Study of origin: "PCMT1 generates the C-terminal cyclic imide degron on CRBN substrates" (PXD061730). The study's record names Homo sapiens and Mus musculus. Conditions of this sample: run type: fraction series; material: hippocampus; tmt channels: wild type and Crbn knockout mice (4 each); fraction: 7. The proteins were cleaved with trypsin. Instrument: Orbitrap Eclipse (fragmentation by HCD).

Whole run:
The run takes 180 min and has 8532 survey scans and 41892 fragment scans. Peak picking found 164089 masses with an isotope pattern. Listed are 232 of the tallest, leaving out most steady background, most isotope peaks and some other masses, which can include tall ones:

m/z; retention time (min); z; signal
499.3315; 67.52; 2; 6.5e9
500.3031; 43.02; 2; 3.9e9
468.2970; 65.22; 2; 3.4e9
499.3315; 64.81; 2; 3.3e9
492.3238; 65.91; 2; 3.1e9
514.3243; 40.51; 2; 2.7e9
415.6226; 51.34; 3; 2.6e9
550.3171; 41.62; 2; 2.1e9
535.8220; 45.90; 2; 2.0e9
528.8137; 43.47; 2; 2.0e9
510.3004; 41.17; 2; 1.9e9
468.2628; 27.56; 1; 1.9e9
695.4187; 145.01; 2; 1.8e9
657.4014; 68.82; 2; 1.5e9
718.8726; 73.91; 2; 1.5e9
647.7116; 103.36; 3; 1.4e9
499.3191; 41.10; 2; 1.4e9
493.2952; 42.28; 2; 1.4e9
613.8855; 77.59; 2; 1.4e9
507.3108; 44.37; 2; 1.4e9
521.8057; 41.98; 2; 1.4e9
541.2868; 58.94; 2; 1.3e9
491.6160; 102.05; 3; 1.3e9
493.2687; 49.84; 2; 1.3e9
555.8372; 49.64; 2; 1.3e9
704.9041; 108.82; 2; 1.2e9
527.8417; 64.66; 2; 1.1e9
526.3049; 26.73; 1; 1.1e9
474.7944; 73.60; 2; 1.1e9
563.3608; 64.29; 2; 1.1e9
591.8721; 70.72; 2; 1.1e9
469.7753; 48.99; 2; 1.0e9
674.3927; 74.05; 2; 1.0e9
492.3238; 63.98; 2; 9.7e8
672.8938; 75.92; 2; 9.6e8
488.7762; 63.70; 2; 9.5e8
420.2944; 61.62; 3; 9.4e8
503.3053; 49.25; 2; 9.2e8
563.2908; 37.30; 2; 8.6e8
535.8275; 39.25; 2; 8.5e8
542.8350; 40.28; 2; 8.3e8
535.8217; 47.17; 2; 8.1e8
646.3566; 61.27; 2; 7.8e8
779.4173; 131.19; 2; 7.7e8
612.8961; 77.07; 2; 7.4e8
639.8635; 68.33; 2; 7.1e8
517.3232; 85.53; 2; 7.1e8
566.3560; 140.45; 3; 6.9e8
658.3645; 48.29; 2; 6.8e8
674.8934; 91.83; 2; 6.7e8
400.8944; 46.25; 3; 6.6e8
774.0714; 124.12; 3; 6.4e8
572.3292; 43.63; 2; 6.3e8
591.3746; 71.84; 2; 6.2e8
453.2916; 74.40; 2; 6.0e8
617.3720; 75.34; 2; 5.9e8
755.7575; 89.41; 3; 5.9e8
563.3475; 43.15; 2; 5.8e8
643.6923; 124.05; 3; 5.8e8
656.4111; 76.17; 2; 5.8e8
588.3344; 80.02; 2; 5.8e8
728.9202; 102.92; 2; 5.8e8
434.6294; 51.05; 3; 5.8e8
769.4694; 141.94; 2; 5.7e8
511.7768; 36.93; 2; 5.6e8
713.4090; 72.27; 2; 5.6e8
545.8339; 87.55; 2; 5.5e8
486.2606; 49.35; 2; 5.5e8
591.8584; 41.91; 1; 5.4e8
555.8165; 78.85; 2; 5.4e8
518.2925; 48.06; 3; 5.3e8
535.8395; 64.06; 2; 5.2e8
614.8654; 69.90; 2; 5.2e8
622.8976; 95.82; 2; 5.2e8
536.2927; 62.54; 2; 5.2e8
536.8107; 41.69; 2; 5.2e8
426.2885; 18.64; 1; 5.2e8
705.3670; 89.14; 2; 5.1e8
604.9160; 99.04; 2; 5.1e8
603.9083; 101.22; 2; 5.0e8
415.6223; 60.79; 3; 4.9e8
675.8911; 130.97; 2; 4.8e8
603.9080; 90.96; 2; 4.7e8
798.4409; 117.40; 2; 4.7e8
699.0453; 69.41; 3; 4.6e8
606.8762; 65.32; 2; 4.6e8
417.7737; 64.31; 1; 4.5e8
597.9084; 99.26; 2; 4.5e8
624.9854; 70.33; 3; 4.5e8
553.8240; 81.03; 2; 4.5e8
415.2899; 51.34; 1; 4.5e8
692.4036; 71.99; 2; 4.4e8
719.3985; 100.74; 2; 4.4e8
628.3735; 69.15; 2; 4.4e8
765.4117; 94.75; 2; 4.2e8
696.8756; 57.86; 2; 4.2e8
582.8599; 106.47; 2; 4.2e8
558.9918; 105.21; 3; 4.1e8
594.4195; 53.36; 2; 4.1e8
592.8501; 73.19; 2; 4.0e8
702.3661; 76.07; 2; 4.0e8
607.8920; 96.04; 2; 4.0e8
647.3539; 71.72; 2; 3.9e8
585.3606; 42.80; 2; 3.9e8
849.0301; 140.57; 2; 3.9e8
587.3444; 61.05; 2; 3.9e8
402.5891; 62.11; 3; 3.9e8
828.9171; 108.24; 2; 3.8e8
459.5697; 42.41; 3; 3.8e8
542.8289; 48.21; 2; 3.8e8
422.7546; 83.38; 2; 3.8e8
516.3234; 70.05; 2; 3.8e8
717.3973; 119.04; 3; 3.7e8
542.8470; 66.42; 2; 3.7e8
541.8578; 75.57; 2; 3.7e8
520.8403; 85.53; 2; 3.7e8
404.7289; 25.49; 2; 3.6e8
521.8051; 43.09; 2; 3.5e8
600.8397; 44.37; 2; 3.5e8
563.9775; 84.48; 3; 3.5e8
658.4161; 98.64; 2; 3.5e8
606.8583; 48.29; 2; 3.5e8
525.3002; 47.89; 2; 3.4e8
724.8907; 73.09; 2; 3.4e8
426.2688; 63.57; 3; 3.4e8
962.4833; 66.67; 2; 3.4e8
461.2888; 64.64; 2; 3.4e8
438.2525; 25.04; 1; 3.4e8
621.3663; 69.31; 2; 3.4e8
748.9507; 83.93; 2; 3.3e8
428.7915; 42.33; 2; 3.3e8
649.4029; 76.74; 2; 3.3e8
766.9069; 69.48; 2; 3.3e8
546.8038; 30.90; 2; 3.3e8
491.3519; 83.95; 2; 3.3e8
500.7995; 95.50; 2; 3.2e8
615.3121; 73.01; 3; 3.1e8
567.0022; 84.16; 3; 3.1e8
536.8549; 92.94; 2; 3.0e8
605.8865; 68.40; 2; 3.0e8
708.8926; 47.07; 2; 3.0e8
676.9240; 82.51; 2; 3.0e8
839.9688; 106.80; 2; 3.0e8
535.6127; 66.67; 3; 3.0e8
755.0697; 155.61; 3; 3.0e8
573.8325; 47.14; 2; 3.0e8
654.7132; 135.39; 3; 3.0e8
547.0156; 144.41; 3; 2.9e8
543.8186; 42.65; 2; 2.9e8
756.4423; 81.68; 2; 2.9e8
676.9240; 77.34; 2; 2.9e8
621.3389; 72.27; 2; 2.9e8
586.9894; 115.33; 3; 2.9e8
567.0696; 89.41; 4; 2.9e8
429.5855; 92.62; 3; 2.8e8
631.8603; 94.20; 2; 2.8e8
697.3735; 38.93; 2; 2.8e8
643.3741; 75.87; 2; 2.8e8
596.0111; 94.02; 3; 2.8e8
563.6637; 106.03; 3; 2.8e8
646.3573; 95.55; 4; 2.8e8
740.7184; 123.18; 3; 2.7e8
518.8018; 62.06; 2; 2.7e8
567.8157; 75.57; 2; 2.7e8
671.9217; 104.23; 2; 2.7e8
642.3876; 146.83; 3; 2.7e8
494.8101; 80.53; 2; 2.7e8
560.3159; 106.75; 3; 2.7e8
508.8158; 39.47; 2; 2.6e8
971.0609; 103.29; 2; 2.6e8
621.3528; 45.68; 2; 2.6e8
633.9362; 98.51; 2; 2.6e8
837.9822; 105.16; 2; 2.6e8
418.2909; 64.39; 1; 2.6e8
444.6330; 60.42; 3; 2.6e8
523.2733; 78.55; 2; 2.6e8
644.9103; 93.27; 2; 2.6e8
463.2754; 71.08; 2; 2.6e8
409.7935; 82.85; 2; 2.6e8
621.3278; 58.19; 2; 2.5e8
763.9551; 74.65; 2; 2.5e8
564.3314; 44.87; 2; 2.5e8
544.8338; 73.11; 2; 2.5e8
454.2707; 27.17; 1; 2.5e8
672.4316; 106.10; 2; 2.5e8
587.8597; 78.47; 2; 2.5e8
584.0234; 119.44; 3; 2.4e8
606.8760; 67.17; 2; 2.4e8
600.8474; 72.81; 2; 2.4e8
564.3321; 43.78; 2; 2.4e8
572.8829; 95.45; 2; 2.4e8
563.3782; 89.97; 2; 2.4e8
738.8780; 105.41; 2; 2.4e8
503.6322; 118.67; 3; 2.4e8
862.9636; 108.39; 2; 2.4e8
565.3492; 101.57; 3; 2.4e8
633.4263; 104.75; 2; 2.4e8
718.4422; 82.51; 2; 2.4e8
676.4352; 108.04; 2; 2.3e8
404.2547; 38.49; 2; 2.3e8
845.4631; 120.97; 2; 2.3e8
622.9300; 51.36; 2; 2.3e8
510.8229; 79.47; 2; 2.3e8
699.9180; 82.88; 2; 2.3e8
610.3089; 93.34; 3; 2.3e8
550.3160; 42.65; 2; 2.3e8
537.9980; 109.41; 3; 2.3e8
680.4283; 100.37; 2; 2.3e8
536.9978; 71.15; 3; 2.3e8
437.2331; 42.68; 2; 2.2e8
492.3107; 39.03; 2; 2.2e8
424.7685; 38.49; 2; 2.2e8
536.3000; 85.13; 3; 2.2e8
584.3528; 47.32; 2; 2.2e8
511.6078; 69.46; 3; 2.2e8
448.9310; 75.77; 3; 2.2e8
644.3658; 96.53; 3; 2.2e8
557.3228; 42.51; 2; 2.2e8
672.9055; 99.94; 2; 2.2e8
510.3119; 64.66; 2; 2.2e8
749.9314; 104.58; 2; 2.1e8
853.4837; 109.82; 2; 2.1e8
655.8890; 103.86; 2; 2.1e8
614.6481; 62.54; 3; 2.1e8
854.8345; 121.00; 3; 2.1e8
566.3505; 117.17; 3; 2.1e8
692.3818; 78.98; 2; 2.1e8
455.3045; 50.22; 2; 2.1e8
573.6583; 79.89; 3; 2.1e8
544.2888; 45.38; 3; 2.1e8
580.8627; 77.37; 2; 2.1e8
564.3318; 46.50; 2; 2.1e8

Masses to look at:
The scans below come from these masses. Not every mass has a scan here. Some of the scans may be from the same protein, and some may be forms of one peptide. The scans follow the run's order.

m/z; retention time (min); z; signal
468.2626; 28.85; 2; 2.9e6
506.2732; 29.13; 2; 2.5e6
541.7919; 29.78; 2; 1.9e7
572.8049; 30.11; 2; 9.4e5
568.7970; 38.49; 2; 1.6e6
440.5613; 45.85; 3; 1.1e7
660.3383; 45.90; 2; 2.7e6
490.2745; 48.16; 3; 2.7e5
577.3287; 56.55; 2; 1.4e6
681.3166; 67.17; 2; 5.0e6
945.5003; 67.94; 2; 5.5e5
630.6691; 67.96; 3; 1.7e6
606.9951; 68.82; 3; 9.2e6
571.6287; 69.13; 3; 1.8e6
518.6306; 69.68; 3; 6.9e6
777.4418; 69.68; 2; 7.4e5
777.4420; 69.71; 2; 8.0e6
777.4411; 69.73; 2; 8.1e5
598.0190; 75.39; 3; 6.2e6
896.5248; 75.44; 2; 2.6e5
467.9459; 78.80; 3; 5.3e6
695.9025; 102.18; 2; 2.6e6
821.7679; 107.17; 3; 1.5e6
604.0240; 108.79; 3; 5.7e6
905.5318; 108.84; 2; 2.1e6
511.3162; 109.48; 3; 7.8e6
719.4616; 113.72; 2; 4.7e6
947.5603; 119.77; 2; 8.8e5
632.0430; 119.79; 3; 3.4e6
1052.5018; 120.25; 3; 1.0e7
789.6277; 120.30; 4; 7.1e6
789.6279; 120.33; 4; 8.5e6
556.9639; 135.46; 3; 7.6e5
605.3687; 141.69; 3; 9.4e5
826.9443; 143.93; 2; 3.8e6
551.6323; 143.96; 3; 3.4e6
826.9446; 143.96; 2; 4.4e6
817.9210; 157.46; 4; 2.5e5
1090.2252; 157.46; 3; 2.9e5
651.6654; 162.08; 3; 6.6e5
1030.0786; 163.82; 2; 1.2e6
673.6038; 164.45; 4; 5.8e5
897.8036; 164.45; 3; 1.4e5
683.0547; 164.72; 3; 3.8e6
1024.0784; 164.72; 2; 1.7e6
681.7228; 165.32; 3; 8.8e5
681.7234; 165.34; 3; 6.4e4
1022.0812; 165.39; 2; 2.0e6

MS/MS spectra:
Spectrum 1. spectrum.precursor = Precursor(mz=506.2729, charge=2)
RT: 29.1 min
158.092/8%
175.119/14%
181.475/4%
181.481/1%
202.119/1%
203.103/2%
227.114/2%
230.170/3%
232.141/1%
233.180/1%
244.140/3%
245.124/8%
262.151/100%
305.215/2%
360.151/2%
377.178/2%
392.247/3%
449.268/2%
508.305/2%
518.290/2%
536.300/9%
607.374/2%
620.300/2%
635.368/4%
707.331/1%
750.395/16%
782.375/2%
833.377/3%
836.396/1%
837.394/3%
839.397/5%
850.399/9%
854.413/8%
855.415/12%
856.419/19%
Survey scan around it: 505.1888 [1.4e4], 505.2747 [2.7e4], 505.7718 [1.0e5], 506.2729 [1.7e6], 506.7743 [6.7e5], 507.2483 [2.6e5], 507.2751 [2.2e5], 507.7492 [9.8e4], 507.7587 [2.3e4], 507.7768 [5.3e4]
Candidate: (+304.21)-SGSVDSR 99%
Ions assigned: 175.119: y1; 262.151: y2; 377.178: y3; 620.300: y6; 392.247: b1; 449.268: b2; 536.300: b3; 635.368: b4; 750.395: b5; 158.092: y1-NH3; 244.140: y2-H2O; 245.124: y2-NH3; 360.151: y3-NH3; 518.290: b3-H2O; 508.305: a3; 607.374: a4; 305.215: whole tag

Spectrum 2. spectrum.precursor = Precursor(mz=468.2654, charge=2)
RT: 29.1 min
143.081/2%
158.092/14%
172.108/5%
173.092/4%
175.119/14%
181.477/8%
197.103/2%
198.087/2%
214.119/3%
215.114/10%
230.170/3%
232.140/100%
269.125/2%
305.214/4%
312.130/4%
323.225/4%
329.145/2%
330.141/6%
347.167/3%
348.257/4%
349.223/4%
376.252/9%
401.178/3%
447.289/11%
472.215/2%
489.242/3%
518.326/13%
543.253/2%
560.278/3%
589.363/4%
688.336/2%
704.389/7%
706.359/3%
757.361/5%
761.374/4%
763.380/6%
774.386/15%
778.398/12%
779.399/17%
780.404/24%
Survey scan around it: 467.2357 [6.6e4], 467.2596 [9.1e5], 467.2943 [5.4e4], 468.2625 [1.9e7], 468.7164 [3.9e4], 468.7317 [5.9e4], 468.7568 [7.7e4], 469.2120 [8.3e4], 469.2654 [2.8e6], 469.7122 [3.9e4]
Candidate: (+304.21)-AAAADGR 99%
Ions assigned: 175.119: y1; 232.140: y2; 347.167: y3; 489.242: y5; 560.278: y6; 376.252: b1; 447.289: b2; 518.326: b3; 589.363: b4; 704.389: b5; 158.092: y1-NH3; 215.114: y2-NH3; 330.141: y3-NH3; 401.178: y4-NH3; 472.215: y5-NH3; 543.253: y6-NH3; 348.257: a1; 143.081: internal AA; 214.119: internal AAA; 329.145: internal AAAD; 305.214: whole tag

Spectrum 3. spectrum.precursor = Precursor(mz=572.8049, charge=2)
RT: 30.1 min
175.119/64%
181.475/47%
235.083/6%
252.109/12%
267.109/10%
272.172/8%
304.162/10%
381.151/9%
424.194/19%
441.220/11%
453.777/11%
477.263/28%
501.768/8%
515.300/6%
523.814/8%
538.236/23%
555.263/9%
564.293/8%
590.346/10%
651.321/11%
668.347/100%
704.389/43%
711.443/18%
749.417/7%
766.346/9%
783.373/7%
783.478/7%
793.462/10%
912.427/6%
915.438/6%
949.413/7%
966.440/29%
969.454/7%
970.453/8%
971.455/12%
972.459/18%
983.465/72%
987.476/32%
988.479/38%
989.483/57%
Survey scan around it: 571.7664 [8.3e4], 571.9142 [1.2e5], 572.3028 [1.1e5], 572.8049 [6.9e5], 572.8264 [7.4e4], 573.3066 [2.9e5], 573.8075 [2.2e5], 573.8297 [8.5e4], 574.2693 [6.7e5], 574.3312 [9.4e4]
Candidate: (+304.21)-GDINHER 99%
Ions assigned: 175.119: y1; 304.162: y2; 441.220: y3; 555.263: y4; 668.347: y5; 783.373: y6; 477.263: b2; 590.346: b3; 704.389: b4; 424.194: y3-NH3; 538.236: y4-NH3; 651.321: y5-NH3; 766.346: y6-NH3; 564.293: p-NH3²⁺; 252.109: internal NH; 267.109: internal HE; 381.151: internal NHE

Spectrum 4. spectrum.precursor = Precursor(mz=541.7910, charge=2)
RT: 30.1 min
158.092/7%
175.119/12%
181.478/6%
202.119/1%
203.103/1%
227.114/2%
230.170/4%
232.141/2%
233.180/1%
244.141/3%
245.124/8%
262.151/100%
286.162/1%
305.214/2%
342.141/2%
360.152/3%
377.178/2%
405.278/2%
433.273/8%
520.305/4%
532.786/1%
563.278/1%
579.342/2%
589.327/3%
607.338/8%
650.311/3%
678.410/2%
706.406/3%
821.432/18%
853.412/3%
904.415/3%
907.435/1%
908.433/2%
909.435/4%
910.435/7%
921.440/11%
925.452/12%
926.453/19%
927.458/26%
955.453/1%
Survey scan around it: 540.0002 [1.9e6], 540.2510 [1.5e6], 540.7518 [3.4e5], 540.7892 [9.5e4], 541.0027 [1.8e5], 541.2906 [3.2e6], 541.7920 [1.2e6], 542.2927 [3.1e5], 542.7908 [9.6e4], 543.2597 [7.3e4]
Candidate: (+304.21)-QSSVDSR 99%
Ions assigned: 175.119: y1; 262.151: y2; 377.178: y3; 563.278: y5; 650.311: y6; 433.273: b1; 520.305: b2; 607.338: b3; 706.406: b4; 821.432: b5; 158.092: y1-NH3; 244.141: y2-H2O; 245.124: y2-NH3; 360.152: y3-NH3; 589.327: b3-H2O; 405.278: a1; 579.342: a3; 678.410: a4; 532.786: p-H2O²⁺; 305.214: whole tag

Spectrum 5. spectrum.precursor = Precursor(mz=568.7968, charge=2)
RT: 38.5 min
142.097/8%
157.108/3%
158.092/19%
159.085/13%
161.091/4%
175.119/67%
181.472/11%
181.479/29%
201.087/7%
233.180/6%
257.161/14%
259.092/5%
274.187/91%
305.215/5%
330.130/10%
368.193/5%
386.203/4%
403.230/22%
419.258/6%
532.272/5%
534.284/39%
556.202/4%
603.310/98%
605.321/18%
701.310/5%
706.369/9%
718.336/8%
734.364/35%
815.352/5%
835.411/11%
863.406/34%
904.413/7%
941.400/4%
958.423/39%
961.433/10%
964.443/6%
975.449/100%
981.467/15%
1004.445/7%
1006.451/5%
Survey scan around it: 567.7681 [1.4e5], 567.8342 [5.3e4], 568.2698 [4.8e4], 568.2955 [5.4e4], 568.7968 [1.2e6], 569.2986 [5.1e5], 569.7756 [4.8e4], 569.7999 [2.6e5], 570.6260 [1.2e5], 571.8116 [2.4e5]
Candidate: (+304.21)-NDAEEVR 99%
Ions assigned: 175.119: y1; 274.187: y2; 403.230: y3; 532.272: y4; 603.310: y5; 718.336: y6; 419.258: b1; 534.284: b2; 605.321: b3; 734.364: b4; 863.406: b5; 157.108: y1-H2O; 158.092: y1-NH3; 257.161: y2-NH3; 386.203: y3-NH3; 701.310: y6-NH3; 706.369: a4; 835.411: a5; 201.087: internal AE; 259.092: internal EE; 330.130: internal AEE; 305.215: whole tag

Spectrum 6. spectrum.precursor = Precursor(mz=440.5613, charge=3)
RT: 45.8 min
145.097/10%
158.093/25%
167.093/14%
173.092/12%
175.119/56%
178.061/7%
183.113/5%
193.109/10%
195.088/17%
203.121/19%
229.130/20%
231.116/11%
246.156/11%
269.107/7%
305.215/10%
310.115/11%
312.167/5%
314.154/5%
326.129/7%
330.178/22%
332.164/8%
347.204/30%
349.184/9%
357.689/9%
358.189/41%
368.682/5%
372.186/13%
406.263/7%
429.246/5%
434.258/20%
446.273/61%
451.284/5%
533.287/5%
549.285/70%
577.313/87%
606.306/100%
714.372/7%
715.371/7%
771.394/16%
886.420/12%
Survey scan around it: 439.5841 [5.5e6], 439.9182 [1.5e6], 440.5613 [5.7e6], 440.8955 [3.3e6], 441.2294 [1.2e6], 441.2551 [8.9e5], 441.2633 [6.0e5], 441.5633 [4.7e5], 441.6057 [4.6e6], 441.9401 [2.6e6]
Candidate: (+304.21)-EDGHMVTAR 99%
Ions assigned: 175.119: y1; 246.156: y2; 347.204: y3; 446.273: y4; 577.313: y5; 714.372: y6; 357.689: y6²⁺; 771.394: y7; 886.420: y8; 434.258: b1; 549.285: b2; 606.306: b3; 372.186: b4²⁺; 158.093: y1-NH3; 229.130: y2-NH3; 330.178: y3-NH3; 429.246: y4-NH3; 406.263: a1; 145.097: internal TA-CO; 167.093: internal GH-CO; 173.092: internal TA; 195.088: internal GH; 203.121: internal MV-CO; 231.116: internal MV; 269.107: internal HM; 310.115: internal DGH; 314.154: internal MVT-H2O; 326.129: internal GHM; 332.164: internal MVT; 305.215: whole tag

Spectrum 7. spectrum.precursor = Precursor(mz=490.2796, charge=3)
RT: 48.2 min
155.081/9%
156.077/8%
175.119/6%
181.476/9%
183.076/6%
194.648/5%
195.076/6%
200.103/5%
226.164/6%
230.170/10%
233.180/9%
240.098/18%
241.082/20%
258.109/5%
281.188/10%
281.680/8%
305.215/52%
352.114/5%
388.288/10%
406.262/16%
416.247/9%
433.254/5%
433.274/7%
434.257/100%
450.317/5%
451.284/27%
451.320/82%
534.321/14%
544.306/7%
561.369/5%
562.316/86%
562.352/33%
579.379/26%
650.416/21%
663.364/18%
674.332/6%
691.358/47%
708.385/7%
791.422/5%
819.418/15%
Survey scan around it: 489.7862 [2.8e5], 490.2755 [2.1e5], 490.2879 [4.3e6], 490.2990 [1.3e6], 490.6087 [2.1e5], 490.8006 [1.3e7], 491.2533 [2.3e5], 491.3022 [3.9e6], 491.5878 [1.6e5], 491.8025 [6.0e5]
Candidate: (+304.21)-EQEQAQK(+304.21) 99%
Ions assigned: 451.320: y1; 226.164: y1²⁺; 579.379: y2; 650.416: y3; 434.257: b1; 562.316: b2; 691.358: b3; 819.418: b4; 561.369: y2-H2O; 562.352: y2-NH3; 281.680: y2-NH3²⁺; 544.306: b2-H2O; 674.332: b3-NH3; 406.262: a1; 534.321: a2; 663.364: a3; 791.422: a4; 200.103: internal QA; 240.098: internal QE-H2O; 258.109: internal QE; 305.215: whole tag

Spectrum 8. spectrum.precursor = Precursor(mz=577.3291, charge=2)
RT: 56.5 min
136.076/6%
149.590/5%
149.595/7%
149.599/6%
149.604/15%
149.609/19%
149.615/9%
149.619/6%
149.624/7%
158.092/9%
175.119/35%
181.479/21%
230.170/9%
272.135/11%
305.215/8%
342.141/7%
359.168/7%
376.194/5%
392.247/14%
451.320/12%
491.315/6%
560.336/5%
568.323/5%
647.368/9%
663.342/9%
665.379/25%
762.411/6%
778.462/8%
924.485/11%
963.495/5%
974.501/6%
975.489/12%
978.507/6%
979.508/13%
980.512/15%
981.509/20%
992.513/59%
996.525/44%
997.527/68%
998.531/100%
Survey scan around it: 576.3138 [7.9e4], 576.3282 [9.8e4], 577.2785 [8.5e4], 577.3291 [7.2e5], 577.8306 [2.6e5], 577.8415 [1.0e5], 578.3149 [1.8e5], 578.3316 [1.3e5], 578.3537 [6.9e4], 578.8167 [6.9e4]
Candidate: (+304.21)-SVSSLSNR 99%
Ions assigned: 175.119: y1; 376.194: y3; 663.342: y6; 762.411: y7; 392.247: b1; 491.315: b2; 665.379: b4; 778.462: b5; 158.092: y1-NH3; 272.135: y2-NH3; 359.168: y3-NH3; 560.336: b3-H2O; 647.368: b4-H2O; 568.323: p-H2O²⁺; 305.215: whole tag

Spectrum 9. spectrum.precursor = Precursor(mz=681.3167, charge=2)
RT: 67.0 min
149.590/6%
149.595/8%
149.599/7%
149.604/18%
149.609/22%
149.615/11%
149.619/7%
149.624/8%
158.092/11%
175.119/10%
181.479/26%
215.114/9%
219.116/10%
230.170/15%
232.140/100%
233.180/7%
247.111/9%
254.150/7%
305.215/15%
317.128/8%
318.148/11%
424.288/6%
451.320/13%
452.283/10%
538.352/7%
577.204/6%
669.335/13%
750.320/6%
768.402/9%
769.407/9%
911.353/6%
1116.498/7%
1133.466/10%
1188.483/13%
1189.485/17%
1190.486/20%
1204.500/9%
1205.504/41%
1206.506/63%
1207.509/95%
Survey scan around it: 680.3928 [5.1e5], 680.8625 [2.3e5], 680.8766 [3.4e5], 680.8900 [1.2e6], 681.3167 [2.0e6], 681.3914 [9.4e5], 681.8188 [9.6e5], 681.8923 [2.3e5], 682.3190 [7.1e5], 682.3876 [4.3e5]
Candidate: (+304.21)-FC(+57.02)GVC(+57.02)SDGR 99%
Ions assigned: 175.119: y1; 232.140: y2; 750.320: y7; 452.283: b1; 669.335: b3; 768.402: b4; 158.092: y1-NH3; 215.114: y2-NH3; 577.204: y5-NH3; 424.288: a1; 317.128: internal C(+57.02)GV; 305.215: whole tag

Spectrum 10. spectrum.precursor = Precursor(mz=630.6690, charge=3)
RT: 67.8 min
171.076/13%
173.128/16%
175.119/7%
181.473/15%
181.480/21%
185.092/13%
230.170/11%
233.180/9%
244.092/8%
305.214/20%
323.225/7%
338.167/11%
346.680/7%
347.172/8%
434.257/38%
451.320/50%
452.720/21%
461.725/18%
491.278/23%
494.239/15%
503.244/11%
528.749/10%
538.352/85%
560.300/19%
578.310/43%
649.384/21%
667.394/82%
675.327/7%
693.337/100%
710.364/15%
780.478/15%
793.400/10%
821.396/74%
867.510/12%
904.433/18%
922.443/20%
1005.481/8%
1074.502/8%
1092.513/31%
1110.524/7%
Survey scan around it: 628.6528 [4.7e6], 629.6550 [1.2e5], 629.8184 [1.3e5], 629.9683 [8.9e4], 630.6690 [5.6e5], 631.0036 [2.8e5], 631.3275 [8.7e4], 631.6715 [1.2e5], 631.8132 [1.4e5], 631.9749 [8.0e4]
Candidate: (+304.21)-EGSDQTTSIESK(+304.21) 99%
Ions assigned: 451.320: y1; 538.352: y2; 667.394: y3; 780.478: y4; 867.510: y5; 434.257: b1; 491.278: b2; 578.310: b3; 693.337: b4; 821.396: b5; 922.443: b6; 1110.524: b8; 649.384: y3-H2O; 560.300: b3-H2O; 675.327: b4-H2O; 904.433: b6-H2O; 1005.481: b7-H2O; 1092.513: b8-H2O; 793.400: a5; 244.092: internal DQ; 305.214: whole tag

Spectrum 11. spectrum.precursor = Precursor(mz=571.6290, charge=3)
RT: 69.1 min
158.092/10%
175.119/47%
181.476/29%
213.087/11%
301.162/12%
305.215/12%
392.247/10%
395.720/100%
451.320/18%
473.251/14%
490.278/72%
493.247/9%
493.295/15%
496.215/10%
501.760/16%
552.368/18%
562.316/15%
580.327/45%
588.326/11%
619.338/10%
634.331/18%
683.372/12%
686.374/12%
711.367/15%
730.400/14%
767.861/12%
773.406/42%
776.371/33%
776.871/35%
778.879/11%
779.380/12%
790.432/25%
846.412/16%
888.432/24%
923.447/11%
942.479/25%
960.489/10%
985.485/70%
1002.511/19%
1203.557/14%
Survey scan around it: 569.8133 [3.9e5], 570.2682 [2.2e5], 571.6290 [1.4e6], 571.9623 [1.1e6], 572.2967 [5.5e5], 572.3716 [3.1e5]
Candidate: (+304.21)-STSMPDSGRPAFR 99%
Ions assigned: 175.119: y1; 490.278: y4; 790.432: y7; 395.720: y7²⁺; 1002.511: y9; 501.760: y9²⁺; 392.247: b1; 493.295: b2; 580.327: b3; 711.367: b4; 923.447: b6; 158.092: y1-NH3; 473.251: y4-NH3; 686.374: y6-NH3; 773.406: y7-NH3; 888.432: y8-NH3; 985.485: y9-NH3; 493.247: y9-NH3²⁺; 1203.557: y11-NH3; 562.316: b3-H2O; 683.372: a4; 213.087: internal PD; 301.162: internal SGR; 305.215: whole tag

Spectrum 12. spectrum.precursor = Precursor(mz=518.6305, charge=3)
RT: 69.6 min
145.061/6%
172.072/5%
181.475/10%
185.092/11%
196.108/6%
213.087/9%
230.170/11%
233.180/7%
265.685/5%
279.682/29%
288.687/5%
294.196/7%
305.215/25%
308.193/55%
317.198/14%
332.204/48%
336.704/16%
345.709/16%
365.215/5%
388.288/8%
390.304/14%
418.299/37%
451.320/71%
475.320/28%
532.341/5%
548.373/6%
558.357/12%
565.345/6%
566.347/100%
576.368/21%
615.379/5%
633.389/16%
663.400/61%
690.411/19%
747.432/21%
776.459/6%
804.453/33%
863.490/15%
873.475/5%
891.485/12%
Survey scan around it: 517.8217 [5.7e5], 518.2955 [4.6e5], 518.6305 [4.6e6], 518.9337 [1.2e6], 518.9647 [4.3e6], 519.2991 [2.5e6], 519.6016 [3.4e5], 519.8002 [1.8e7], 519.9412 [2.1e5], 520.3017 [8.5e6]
Candidate: (+304.21)-LGTGGGGSPDK(+304.21) 99%
Ions assigned: 451.320: y1; 566.347: y2; 663.400: y3; 332.204: y3²⁺; 418.299: b1; 475.320: b2; 576.368: b3; 633.389: b4; 690.411: b5; 747.432: b6; 804.453: b7; 891.485: b8; 558.357: b3-H2O; 615.379: b4-H2O; 873.475: b8-H2O; 390.304: a1; 548.373: a3; 776.459: a7; 863.490: a8; 145.061: internal GS; 172.072: internal GGG; 185.092: internal SP; 213.087: internal PD; 305.215: whole tag

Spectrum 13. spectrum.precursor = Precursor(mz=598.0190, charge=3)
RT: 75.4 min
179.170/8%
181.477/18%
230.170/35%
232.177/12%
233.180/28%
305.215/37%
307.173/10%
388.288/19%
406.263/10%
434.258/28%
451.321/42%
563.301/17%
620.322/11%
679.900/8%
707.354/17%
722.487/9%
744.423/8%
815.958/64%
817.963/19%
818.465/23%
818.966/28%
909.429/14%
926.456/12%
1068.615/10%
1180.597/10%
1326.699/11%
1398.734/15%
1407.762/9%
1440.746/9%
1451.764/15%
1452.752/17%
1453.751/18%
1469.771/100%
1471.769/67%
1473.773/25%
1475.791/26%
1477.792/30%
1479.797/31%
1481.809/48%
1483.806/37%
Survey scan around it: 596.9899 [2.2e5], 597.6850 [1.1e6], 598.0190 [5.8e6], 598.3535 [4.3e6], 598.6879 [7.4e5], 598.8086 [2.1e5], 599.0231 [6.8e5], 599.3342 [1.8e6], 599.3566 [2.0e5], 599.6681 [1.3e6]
Candidate: (+304.21)-EEGSW(+15.99)K(+304.21)K(+304.21) 90%
Ions assigned: 451.321: y1; 679.900: y6²⁺; 434.258: b1; 563.301: b2; 620.322: b3; 707.354: b4; 909.429: b5; 406.263: a1; 305.215: whole tag

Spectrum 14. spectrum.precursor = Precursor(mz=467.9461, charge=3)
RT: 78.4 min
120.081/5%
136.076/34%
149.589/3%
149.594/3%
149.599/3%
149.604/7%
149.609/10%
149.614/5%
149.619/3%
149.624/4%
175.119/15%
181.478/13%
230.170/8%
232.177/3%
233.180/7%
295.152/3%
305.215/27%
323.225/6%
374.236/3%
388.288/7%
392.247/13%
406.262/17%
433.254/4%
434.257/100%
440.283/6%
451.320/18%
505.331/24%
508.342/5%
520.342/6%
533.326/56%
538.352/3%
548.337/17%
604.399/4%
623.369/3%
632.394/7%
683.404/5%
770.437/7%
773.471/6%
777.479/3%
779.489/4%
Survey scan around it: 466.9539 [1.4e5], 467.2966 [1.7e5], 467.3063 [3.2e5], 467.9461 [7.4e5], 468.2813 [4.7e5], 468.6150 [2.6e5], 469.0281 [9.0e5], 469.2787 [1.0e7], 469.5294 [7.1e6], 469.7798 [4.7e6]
Candidate: (+304.21)-LDVSTMK(+304.21) 55%
Ions assigned: 451.320: y1; 683.404: y3; 770.437: y4; 533.326: b2; 632.394: b3; 505.331: a2; 604.399: a3; 305.215: whole tag

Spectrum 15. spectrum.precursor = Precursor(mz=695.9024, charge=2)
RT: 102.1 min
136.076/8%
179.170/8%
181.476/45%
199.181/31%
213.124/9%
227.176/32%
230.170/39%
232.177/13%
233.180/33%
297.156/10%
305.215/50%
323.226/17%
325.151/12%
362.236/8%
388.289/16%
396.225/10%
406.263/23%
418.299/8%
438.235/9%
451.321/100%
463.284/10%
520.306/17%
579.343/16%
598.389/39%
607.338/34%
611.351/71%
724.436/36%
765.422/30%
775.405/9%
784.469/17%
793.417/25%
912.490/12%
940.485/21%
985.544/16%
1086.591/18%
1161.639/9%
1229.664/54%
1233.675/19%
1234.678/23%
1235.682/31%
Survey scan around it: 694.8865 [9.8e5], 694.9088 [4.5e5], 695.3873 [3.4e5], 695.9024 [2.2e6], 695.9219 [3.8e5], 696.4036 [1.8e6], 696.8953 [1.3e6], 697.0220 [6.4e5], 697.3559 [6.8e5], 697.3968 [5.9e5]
Candidate: (+304.21)-TGGSWFK(+304.21) 99%
Ions assigned: 451.321: y1; 598.389: y2; 784.469: y3; 985.544: y6; 406.263: b1; 463.284: b2; 520.306: b3; 607.338: b4; 793.417: b5; 940.485: b6; 775.405: b5-H2O; 579.343: a4; 765.422: a5; 912.490: a6; 305.215: whole tag

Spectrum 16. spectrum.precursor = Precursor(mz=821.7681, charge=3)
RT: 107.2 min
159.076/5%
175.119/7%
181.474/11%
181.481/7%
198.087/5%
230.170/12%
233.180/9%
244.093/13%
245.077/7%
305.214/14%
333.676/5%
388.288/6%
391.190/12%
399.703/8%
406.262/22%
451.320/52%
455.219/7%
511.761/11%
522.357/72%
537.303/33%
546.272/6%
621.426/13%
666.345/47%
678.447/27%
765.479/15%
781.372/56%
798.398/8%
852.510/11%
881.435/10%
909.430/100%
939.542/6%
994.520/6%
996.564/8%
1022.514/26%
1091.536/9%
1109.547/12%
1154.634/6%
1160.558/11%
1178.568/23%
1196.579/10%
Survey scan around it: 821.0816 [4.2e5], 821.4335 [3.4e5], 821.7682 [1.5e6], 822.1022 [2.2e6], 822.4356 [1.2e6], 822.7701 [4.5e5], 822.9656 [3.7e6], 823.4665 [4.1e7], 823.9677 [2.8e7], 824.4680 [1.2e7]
Candidate: (+304.21)-TMEDQLSSLGTGSSSGVAK(+304.21) 99%
Ions assigned: 451.320: y1; 522.357: y2; 621.426: y3; 678.447: y4; 765.479: y5; 852.510: y6; 939.542: y7; 996.564: y8; 1154.634: y10; 406.262: b1; 537.303: b2; 666.345: b3; 781.372: b4; 909.430: b5; 1022.514: b6; 1109.547: b7; 1196.579: b8; 1091.536: b7-H2O; 1178.568: b8-H2O; 881.435: a5; 994.520: a6; 159.076: internal GT; 244.093: internal DQ; 245.077: internal ED; 305.214: whole tag

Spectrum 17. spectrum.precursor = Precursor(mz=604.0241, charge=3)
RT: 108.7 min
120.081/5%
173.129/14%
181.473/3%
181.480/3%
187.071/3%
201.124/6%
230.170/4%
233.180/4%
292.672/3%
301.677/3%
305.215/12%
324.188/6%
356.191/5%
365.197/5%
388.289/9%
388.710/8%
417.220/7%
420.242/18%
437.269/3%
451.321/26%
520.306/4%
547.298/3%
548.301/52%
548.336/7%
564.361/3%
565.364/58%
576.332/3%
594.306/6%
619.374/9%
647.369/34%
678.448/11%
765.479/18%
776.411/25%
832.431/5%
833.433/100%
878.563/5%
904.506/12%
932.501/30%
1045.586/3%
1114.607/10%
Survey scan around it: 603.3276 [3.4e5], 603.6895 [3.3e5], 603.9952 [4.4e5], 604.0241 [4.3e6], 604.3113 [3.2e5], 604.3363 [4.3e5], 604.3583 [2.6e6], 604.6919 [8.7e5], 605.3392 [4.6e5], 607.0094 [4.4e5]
Candidate: (+304.21)-DQVEGVLSINK(+304.21) 99%
Ions assigned: 451.321: y1; 565.364: y2; 678.448: y3; 765.479: y4; 878.563: y5; 420.242: b1; 548.301: b2; 647.369: b3; 776.411: b4; 833.433: b5; 932.501: b6; 1045.586: b7; 548.336: y2-NH3; 1114.607: b8-H2O; 520.306: a2; 619.374: a3; 904.506: a6; 173.129: internal LS-CO; 187.071: internal EG; 201.124: internal LS; 305.215: whole tag

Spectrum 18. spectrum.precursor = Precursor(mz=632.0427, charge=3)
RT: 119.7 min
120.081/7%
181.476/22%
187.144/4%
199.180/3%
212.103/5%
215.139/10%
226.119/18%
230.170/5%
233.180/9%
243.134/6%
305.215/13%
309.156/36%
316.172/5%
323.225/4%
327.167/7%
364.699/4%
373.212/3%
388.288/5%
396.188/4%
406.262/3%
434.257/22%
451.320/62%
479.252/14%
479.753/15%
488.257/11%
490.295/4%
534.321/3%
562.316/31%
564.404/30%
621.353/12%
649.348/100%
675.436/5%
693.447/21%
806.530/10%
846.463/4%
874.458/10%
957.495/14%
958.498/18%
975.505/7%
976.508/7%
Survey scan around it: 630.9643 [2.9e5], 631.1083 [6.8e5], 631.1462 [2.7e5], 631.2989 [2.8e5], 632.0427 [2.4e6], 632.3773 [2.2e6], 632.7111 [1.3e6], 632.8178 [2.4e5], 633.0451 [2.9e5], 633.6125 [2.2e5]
Candidate: (+304.21)-EQSPQTLLELK(+304.21) 99%
Ions assigned: 451.320: y1; 564.404: y2; 693.447: y3; 806.530: y4; 434.257: b1; 562.316: b2; 649.348: b3; 874.458: b5; 975.505: b6; 675.436: y3-H2O; 957.495: b6-H2O; 406.262: a1; 534.321: a2; 621.353: a3; 846.463: a5; 187.144: internal TL-CO; 215.139: internal TL; 226.119: internal PQ; 243.134: internal LE; 309.156: internal PQT-H2O; 327.167: internal PQT; 305.215: whole tag; 976.508: b6 iso1

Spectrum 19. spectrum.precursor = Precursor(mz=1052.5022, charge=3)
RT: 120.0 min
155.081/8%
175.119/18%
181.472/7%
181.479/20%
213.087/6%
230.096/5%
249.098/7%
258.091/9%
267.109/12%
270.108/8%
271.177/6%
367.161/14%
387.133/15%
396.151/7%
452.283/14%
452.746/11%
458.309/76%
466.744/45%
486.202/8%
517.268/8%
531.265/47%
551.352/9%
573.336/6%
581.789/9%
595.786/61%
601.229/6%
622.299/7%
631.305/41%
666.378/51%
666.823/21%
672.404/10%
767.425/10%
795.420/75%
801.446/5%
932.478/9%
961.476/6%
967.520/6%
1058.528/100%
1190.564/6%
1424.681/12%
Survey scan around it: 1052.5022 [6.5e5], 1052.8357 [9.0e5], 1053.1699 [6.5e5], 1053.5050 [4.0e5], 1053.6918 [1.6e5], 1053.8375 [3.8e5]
Candidate: (+304.21)-FVDEHEEAAAAAGEPGPDPC(+57.02)EVDGLLR 99%
Ions assigned: 175.119: y1; 458.309: y4; 573.336: y5; 672.404: y6; 801.446: y7; 961.476: y8; 1058.528: y9; 1424.681: y13; 452.283: b1; 551.352: b2; 666.378: b3; 795.420: b4; 932.478: b5; 466.744: b5²⁺; 531.265: b6²⁺; 1190.564: b7; 595.786: b7²⁺; 631.305: b8²⁺; 666.823: b9²⁺; 271.177: y2-NH3; 622.299: b8-H2O²⁺; 767.425: a4; 155.081: internal PG; 213.087: internal PD; 230.096: internal PC(+57.02)-CO; 249.098: internal EH-H2O; 258.091: internal PC(+57.02); 267.109: internal EH; 270.108: internal GPD; 367.161: internal PGPD; 387.133: internal PC(+57.02)E; 396.151: internal EHE; 486.202: internal PC(+57.02)EV; 601.229: internal PC(+57.02)EVD

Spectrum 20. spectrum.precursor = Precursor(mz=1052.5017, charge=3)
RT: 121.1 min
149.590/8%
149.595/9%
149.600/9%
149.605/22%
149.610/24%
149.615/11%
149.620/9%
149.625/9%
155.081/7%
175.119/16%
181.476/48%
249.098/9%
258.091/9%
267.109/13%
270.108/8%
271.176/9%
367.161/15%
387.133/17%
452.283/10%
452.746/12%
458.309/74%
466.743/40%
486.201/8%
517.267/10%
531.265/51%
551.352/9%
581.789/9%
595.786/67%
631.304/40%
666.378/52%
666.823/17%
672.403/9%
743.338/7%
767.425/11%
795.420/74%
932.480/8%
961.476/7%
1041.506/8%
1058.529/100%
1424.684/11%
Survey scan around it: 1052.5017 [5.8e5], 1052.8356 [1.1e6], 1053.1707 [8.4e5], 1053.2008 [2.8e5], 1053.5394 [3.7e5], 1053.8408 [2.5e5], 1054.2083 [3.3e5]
Same precursor as scan 19. The peaks in common include scan 19's b8²⁺, b9²⁺, y1, y4, y6, y8, y9 and y13.
Candidate: (+304.21)-FVDEHEEAAAAAGEPGPDPC(+57.02)EVDGLLR 99%
Ions assigned: 175.119: y1; 458.309: y4; 672.403: y6; 961.476: y8; 1058.529: y9; 1424.684: y13; 452.283: b1; 551.352: b2; 666.378: b3; 795.420: b4; 932.480: b5; 466.743: b5²⁺; 531.265: b6²⁺; 595.786: b7²⁺; 631.304: b8²⁺; 666.823: b9²⁺; 271.176: y2-NH3; 1041.506: y9-NH3; 767.425: a4; 155.081: internal PG; 249.098: internal EH-H2O; 258.091: internal PC(+57.02); 267.109: internal EH; 270.108: internal GPD; 367.161: internal PGPD; 387.133: internal PC(+57.02)E; 486.201: internal PC(+57.02)EV

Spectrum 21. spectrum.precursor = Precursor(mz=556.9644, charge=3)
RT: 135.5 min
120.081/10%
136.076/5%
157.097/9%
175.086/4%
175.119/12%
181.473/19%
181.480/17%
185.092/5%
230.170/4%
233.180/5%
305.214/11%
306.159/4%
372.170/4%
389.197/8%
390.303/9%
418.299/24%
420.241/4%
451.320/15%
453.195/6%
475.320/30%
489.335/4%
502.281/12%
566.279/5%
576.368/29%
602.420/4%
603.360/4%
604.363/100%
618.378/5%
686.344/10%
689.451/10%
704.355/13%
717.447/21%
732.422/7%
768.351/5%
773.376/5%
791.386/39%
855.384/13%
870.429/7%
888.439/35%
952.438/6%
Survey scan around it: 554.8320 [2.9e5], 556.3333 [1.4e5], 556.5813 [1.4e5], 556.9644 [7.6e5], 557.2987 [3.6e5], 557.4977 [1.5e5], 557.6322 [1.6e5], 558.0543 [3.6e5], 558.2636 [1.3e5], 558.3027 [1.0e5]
Candidate: (+304.21)-LGELPSW(+15.99)IM(+15.99)MR 85% or (+304.21)-LGELPSW(+15.99)IMM(+15.99)R 10% or (+304.21)-LGELPSWIM(+15.99)M(+15.99)R 5%
Ions assigned (first sequence): 175.119: y1; 306.159: y2; 453.195: y3; 566.279: y4; 768.351: y5; 855.384: y6; 952.438: y7; 418.299: b1; 475.320: b2; 604.363: b3; 717.447: b4; 389.197: y3-CH4SO; 502.281: y4-CH4SO; 704.355: y5-CH4SO; 791.386: y6-CH4SO; 888.439: y7-CH4SO; 390.303: a1; 576.368: a3; 689.451: a4; 157.097: internal PS-CO; 185.092: internal PS; 305.214: whole tag

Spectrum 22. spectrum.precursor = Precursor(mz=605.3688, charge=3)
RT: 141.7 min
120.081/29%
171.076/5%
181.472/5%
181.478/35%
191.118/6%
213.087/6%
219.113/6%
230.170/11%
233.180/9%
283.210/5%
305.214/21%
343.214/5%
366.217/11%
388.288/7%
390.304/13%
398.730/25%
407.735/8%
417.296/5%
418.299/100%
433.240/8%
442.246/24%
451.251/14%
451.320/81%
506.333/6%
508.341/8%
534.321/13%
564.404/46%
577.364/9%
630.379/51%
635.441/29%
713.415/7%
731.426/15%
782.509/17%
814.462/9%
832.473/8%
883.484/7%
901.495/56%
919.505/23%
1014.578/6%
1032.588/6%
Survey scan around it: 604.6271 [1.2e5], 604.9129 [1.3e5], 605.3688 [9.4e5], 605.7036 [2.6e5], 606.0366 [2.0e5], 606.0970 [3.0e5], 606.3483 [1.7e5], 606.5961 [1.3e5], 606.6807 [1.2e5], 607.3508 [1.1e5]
Candidate: (+304.21)-LPDTTSIFALK(+304.21) 99%
Ions assigned: 451.320: y1; 564.404: y2; 635.441: y3; 782.509: y4; 418.299: b1; 630.379: b3; 731.426: b4; 832.473: b5; 919.505: b6; 1032.588: b7; 713.415: b4-H2O; 814.462: b5-H2O; 901.495: b6-H2O; 1014.578: b7-H2O; 390.304: a1; 191.118: internal FA-CO; 213.087: internal PD; 219.113: internal FA; 120.081: Imm-F; 305.214: whole tag

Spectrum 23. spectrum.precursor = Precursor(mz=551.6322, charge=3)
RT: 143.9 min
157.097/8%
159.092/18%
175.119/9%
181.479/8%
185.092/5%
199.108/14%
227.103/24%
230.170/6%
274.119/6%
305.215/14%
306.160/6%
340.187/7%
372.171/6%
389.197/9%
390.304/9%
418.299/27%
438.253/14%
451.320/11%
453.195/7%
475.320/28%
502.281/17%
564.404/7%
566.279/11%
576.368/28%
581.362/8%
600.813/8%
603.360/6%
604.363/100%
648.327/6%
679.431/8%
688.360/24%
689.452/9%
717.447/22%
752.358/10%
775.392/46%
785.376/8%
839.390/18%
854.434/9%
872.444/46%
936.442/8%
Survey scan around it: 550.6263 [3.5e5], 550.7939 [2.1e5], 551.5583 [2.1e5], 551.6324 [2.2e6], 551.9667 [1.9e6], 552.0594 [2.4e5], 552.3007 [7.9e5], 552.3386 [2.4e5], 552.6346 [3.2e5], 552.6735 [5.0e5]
Compared with scan 21, the neutral mass is about 16.00 Da lighter. Shared peaks include scan 21's b1, b2, b3, b4, y1, y2, y3 and y4. Shifted by that mass: that scan's y5 to 752.358, y6 to 839.390, y7 to 936.442.
Candidate: (+304.21)-LGELPSWIM(+15.99)MR 85% or (+304.21)-LGELPSWIMM(+15.99)R 10%
Ions assigned (first sequence): 175.119: y1; 306.160: y2; 453.195: y3; 227.103: y3²⁺; 566.279: y4; 752.358: y5; 839.390: y6; 936.442: y7; 418.299: b1; 475.320: b2; 604.363: b3; 717.447: b4; 389.197: y3-CH4SO; 502.281: y4-CH4SO; 688.360: y5-CH4SO; 775.392: y6-CH4SO; 872.444: y7-CH4SO; 390.304: a1; 576.368: a3; 689.452: a4; 157.097: internal PS-CO; 185.092: internal PS; 274.119: internal SW; 340.187: internal ELP; 159.092: Imm-W; 305.215: whole tag

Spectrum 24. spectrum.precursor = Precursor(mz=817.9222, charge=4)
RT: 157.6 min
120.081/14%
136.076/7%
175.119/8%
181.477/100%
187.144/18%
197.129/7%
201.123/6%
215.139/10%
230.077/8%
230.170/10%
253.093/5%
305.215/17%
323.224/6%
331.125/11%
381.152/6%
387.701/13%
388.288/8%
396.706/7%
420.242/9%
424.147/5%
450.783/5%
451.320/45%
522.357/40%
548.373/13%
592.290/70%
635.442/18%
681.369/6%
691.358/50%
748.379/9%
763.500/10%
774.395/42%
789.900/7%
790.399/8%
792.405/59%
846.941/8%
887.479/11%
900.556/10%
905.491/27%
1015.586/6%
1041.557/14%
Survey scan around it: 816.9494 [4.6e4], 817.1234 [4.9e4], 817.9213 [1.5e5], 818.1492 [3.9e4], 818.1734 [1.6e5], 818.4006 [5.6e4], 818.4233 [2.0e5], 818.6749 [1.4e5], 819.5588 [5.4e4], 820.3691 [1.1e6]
Candidate: (+304.21)-DGDVTITNDGATILSMMDVDHQIAK(+304.21) 99%
Ions assigned: 451.320: y1; 522.357: y2; 635.442: y3; 763.500: y4; 900.556: y5; 450.783: y5²⁺; 1015.586: y6; 789.900: y11²⁺; 420.242: b1; 592.290: b3; 691.358: b4; 792.405: b5; 905.491: b6; 774.395: b5-H2O; 887.479: b6-H2O; 187.144: internal TI-CO; 197.129: internal TI-H2O; 201.123: internal VT; 215.139: internal TI; 230.077: internal ND; 253.093: internal DH; 331.125: internal TND; 381.152: internal DHQ; 305.215: whole tag; 790.399: y11²⁺ iso1

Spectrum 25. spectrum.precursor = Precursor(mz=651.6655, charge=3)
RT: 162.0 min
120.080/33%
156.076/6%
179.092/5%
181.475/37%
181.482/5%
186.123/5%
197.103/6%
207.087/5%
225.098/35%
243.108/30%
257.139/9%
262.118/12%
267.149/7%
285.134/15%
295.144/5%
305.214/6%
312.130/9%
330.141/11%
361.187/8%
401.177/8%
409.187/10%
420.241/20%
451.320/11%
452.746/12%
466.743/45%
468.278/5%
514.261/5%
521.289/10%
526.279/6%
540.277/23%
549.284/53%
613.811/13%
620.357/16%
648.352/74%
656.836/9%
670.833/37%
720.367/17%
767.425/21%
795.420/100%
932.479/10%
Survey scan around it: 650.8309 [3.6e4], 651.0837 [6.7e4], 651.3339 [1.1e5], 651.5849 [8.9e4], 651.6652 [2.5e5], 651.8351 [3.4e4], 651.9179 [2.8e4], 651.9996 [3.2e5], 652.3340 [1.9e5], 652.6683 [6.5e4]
Candidate: (+304.21)-DEVFHFFNVLASHS 99%
Ions assigned: 243.108: y2; 330.141: y3; 401.177: y4; 514.261: y5; 420.241: b1; 549.284: b2; 648.352: b3; 795.420: b4; 932.479: b5; 466.743: b5²⁺; 540.277: b6²⁺; 613.811: b7²⁺; 670.833: b8²⁺; 720.367: b9²⁺; 225.098: y2-H2O; 312.130: y3-H2O; 521.289: a2; 620.357: a3; 767.425: a4; 257.139: internal FH-CO; 262.118: internal FN; 267.149: internal FF-CO; 285.134: internal FH; 295.144: internal FF; 361.187: internal FNV; 409.187: internal FFN; 120.080: Imm-F; 305.214: whole tag

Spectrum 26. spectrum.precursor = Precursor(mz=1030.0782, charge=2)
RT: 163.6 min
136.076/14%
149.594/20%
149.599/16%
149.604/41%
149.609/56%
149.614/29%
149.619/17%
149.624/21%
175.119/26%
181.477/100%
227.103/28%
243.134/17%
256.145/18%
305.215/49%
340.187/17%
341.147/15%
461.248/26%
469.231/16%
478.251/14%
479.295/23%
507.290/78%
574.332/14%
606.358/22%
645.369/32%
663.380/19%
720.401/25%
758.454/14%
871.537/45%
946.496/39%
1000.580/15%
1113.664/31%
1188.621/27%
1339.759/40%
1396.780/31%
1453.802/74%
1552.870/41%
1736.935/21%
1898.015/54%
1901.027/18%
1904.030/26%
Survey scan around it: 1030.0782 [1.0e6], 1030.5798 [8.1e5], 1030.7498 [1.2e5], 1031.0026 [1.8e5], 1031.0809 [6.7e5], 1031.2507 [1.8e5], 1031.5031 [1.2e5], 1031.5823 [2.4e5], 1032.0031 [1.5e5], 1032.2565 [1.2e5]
Candidate: (+304.21)-W(+15.99)VGGPEIELIAIATGGR 90%
Ions assigned: 175.119: y1; 461.248: y5; 574.332: y6; 645.369: y7; 758.454: y8; 871.537: y9; 1000.580: y10; 1113.664: y11; 1339.759: y13; 1396.780: y14; 1453.802: y15; 1552.870: y16; 507.290: b1; 606.358: b2; 663.380: b3; 720.401: b4; 946.496: b6; 1188.621: b8; 479.295: a1; 227.103: internal PE; 243.134: internal EI; 340.187: internal PEI; 341.147: internal GGPE; 469.231: internal PEIE; 305.215: whole tag

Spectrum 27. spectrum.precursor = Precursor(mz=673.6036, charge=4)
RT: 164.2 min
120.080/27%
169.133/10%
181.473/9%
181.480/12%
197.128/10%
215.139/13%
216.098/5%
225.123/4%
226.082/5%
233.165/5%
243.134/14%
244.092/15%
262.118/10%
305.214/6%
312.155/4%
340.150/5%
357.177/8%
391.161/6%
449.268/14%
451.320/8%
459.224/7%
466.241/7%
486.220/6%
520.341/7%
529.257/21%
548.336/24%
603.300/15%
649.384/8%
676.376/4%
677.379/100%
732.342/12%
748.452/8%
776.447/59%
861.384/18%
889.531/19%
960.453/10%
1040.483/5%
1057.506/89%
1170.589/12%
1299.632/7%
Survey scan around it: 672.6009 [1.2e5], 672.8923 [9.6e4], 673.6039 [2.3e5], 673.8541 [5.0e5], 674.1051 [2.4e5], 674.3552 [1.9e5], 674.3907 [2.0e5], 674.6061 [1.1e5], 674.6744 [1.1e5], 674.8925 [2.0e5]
Candidate: (+304.21)-SGVEVLFNELEIPVEEHSFGR 99%
Ions assigned: 466.241: y4; 603.300: y5; 732.342: y6; 861.384: y7; 960.453: y8; 1057.506: y9; 529.257: y9²⁺; 1170.589: y10; 1299.632: y11; 449.268: b2; 548.336: b3; 677.379: b4; 776.447: b5; 889.531: b6; 1040.483: y9-NH3; 520.341: a3; 649.384: a4; 748.452: a5; 169.133: internal PV-CO; 197.128: internal PV; 215.139: internal EL-CO; 216.098: internal NE-CO; 225.123: internal EL-H2O; 226.082: internal NE-H2O; 243.134: internal EL; 244.092: internal NE; 262.118: internal FN; 357.177: internal NEL; 391.161: internal FNE; 486.220: internal NELE; 120.080: Imm-F; 305.214: whole tag

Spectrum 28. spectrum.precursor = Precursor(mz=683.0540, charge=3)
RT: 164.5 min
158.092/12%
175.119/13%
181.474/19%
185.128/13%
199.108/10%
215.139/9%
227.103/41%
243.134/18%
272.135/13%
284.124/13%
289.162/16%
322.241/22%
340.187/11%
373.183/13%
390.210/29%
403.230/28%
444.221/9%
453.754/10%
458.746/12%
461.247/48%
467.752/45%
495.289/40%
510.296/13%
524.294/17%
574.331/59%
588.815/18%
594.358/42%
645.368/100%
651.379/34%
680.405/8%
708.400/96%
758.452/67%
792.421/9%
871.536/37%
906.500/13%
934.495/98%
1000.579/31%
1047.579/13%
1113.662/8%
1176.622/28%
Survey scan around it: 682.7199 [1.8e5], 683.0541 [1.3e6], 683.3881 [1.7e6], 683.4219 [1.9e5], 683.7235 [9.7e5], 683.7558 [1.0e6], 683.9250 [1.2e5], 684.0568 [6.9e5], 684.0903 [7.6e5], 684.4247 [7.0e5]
Relative to scan 26, this peptide measures about 12.00 Da lighter. Recurring here: that scan's y1, y5, y6, y7, y8, y9, y10 and y11. Shifted by that mass: that scan's b1 to 495.289, b2 to 594.358, b3 to 651.379, b4 to 708.400, b6 to 934.495.
Candidate: (+304.21)-W(+3.99)VGGPEIELIAIATGGR 90%
Ions assigned: 175.119: y1; 289.162: y3; 390.210: y4; 461.247: y5; 574.331: y6; 645.368: y7; 758.452: y8; 871.536: y9; 1000.579: y10; 1113.662: y11; 495.289: b1; 594.358: b2; 651.379: b3; 708.400: b4; 934.495: b6; 1047.579: b7; 1176.622: b8; 158.092: y1-NH3; 272.135: y3-NH3; 373.183: y4-NH3; 444.221: y5-NH3; 680.405: a4; 906.500: a6; 185.128: internal IA; 199.108: internal PE-CO; 215.139: internal EI-CO; 227.103: internal PE; 243.134: internal EI; 284.124: internal GPE; 340.187: internal PEI

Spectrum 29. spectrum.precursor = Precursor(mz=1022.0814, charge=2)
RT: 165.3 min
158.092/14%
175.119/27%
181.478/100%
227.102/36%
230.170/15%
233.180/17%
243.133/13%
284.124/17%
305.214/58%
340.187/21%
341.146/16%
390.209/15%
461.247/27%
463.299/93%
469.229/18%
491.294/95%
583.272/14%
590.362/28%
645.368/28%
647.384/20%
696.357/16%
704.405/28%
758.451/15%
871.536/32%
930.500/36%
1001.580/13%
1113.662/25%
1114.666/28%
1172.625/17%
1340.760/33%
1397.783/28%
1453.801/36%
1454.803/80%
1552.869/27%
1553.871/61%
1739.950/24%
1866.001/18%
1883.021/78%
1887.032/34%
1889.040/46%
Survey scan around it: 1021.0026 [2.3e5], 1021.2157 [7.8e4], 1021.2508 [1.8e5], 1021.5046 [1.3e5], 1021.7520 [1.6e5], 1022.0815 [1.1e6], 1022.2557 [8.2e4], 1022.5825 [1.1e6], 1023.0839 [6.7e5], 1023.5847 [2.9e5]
Against scan 28, this peptide measures about 3.99 Da lighter. The peaks in common include that scan's y1, y4, y5, y7, y8, y9 and y11. Moved by the same mass: scan 28's b1 to 491.294, b2 to 590.362, b3 to 647.384, b4 to 704.405, b6 to 930.500.
Candidate: (+304.21)-WVGGPEIELIAIATGGR 99%
Ions assigned: 175.119: y1; 390.209: y4; 461.247: y5; 645.368: y7; 758.451: y8; 871.536: y9; 1113.662: y11; 1453.801: y15; 1552.869: y16; 491.294: b1; 590.362: b2; 647.384: b3; 704.405: b4; 930.500: b6; 1172.625: b8; 158.092: y1-NH3; 463.299: a1; 227.102: internal PE; 243.133: internal EI; 284.124: internal GPE; 340.187: internal PEI; 341.146: internal GGPE; 469.229: internal PEIE; 305.214: whole tag; 1114.666: y11 iso1

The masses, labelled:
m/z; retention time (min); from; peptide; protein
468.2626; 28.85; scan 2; (+304.21)-AAAADGR; Nav1 (or a close relative)
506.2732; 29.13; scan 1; (+304.21)-SGSVDSR; Nav1
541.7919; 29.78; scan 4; (+304.21)-QSSVDSR; Tanc2
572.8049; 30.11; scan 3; (+304.21)-GDINHER; Atp1b1
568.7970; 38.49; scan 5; (+304.21)-NDAEEVR; Ppp1r16b
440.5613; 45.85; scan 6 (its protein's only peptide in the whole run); (+304.21)-EDGHMVTAR; Mtarc2 (rests on one peptide)
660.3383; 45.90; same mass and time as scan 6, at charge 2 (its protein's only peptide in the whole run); (+304.21)-EDGHMVTAR; Mtarc2 (rests on one peptide)
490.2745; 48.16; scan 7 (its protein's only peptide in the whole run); (+304.21)-EQEQAQK(+304.21); Scyl2 (rests on one peptide)
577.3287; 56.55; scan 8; (+304.21)-SVSSLSNR; Nav1
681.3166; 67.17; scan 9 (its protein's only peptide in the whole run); (+304.21)-FC(+57.02)GVC(+57.02)SDGR; Ccn3 (rests on one peptide)
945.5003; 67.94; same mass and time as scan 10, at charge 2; (+304.21)-EGSDQTTSIESK(+304.21); Phf3
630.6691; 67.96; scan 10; (+304.21)-EGSDQTTSIESK(+304.21); Phf3
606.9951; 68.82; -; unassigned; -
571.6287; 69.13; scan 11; (+304.21)-STSMPDSGRPAFR; Cdk16
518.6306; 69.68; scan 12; (+304.21)-LGTGGGGSPDK(+304.21); Stub1
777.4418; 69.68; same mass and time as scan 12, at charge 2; (+304.21)-LGTGGGGSPDK(+304.21); Stub1
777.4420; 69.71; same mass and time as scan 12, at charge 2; (+304.21)-LGTGGGGSPDK(+304.21); Stub1
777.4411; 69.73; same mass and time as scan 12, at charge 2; (+304.21)-LGTGGGGSPDK(+304.21); Stub1
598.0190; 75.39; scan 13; (+304.21)-EEGSW(+15.99)K(+304.21)K(+304.21); Atp1b1
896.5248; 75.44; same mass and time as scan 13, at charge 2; (+304.21)-EEGSW(+15.99)K(+304.21)K(+304.21); Atp1b1
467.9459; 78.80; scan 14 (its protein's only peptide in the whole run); (+304.21)-LDVSTMK(+304.21) (uncertain); Cmah, if the peptide is right (rests on one peptide)
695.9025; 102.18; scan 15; (+304.21)-TGGSWFK(+304.21); Atp1b1
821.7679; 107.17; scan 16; (+304.21)-TMEDQLSSLGTGSSSGVAK(+304.21); Eapp
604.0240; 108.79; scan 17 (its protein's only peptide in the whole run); (+304.21)-DQVEGVLSINK(+304.21); Dnajb14 (rests on one peptide)
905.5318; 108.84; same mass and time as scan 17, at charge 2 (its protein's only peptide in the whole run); (+304.21)-DQVEGVLSINK(+304.21); Dnajb14 (rests on one peptide)
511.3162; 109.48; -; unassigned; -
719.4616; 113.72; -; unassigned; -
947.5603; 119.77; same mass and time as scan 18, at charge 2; (+304.21)-EQSPQTLLELK(+304.21); Ppp1r16b
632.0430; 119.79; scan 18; (+304.21)-EQSPQTLLELK(+304.21); Ppp1r16b
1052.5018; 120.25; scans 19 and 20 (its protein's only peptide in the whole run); (+304.21)-FVDEHEEAAAAAGEPGPDPC(+57.02)EVDGLLR; Arpc5l (rests on one peptide)
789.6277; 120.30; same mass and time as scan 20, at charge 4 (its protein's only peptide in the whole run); (+304.21)-FVDEHEEAAAAAGEPGPDPC(+57.02)EVDGLLR; Arpc5l (rests on one peptide)
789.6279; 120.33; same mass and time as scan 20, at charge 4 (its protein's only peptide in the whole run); (+304.21)-FVDEHEEAAAAAGEPGPDPC(+57.02)EVDGLLR; Arpc5l (rests on one peptide)
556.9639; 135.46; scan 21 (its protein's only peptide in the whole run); (+304.21)-LGELPSW(+15.99)IM(+15.99)MR (site uncertain); Atp5mf (rests on one peptide)
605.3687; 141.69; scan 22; (+304.21)-LPDTTSIFALK(+304.21); Cdk16
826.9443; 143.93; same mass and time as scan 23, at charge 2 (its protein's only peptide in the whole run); (+304.21)-LGELPSWIM(+15.99)MR (site uncertain); Atp5mf (rests on one peptide)
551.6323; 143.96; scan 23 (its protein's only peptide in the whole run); (+304.21)-LGELPSWIM(+15.99)MR (site uncertain); Atp5mf (rests on one peptide)
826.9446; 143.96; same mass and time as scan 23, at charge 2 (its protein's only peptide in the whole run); (+304.21)-LGELPSWIM(+15.99)MR (site uncertain); Atp5mf (rests on one peptide)
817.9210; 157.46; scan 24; (+304.21)-DGDVTITNDGATILSMMDVDHQIAK(+304.21); Cct5
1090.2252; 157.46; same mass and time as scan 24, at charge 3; (+304.21)-DGDVTITNDGATILSMMDVDHQIAK(+304.21); Cct5
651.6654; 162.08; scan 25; (+304.21)-DEVFHFFNVLASHS; Eapp
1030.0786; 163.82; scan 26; (+304.21)-W(+15.99)VGGPEIELIAIATGGR; Cct5
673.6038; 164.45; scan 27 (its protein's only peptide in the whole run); (+304.21)-SGVEVLFNELEIPVEEHSFGR; Myo1b (rests on one peptide)
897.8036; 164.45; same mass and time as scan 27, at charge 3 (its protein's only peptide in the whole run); (+304.21)-SGVEVLFNELEIPVEEHSFGR; Myo1b (rests on one peptide)
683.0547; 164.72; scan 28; (+304.21)-W(+3.99)VGGPEIELIAIATGGR; Cct5
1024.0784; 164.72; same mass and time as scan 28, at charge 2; (+304.21)-W(+3.99)VGGPEIELIAIATGGR; Cct5
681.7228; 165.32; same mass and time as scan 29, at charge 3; (+304.21)-WVGGPEIELIAIATGGR; Cct5
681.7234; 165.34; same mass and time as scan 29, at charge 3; (+304.21)-WVGGPEIELIAIATGGR; Cct5
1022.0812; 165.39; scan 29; (+304.21)-WVGGPEIELIAIATGGR; Cct5

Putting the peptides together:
- Scans 1, 2 and 8: 3 peptides of Neuron navigator 1 (Nav1, Q8CH77). These scans cover residues 37-43, 72-78 and 306-313 of its 1875 residues. 1 of the peptides could also come from a close relative.
- Scans 3, 13 and 15: 3 peptides of Sodium/potassium-transporting ATPase subunit beta-1 (Atp1b1, P14094). These scans cover residues 8-14, 28-34 and 137-143 of its 304 residues.
- Scans 5 and 18: 2 peptides of Protein phosphatase 1 regulatory inhibitor subunit 16B (Ppp1r16b, Q8VHQ3). These scans cover residues 79-85 and 475-485 of its 568 residues.
- Scans 11 and 22: 2 peptides of Cyclin-dependent kinase 16 (Cdk16, Q04735). These scans cover residues 456-466 and 478-490 of its 496 residues.
- Scans 16 and 25: 2 peptides of E2F-associated phosphoprotein (Eapp, Q5BU09). These scans cover residues 75-93 and 268-281 of its 281 residues.
- Scans 24, 26, 28 and 29: 2 peptides of T-complex protein 1 subunit epsilon (Cct5, P80316). These scans cover residues 65-89 and 324-340 of its 541 residues.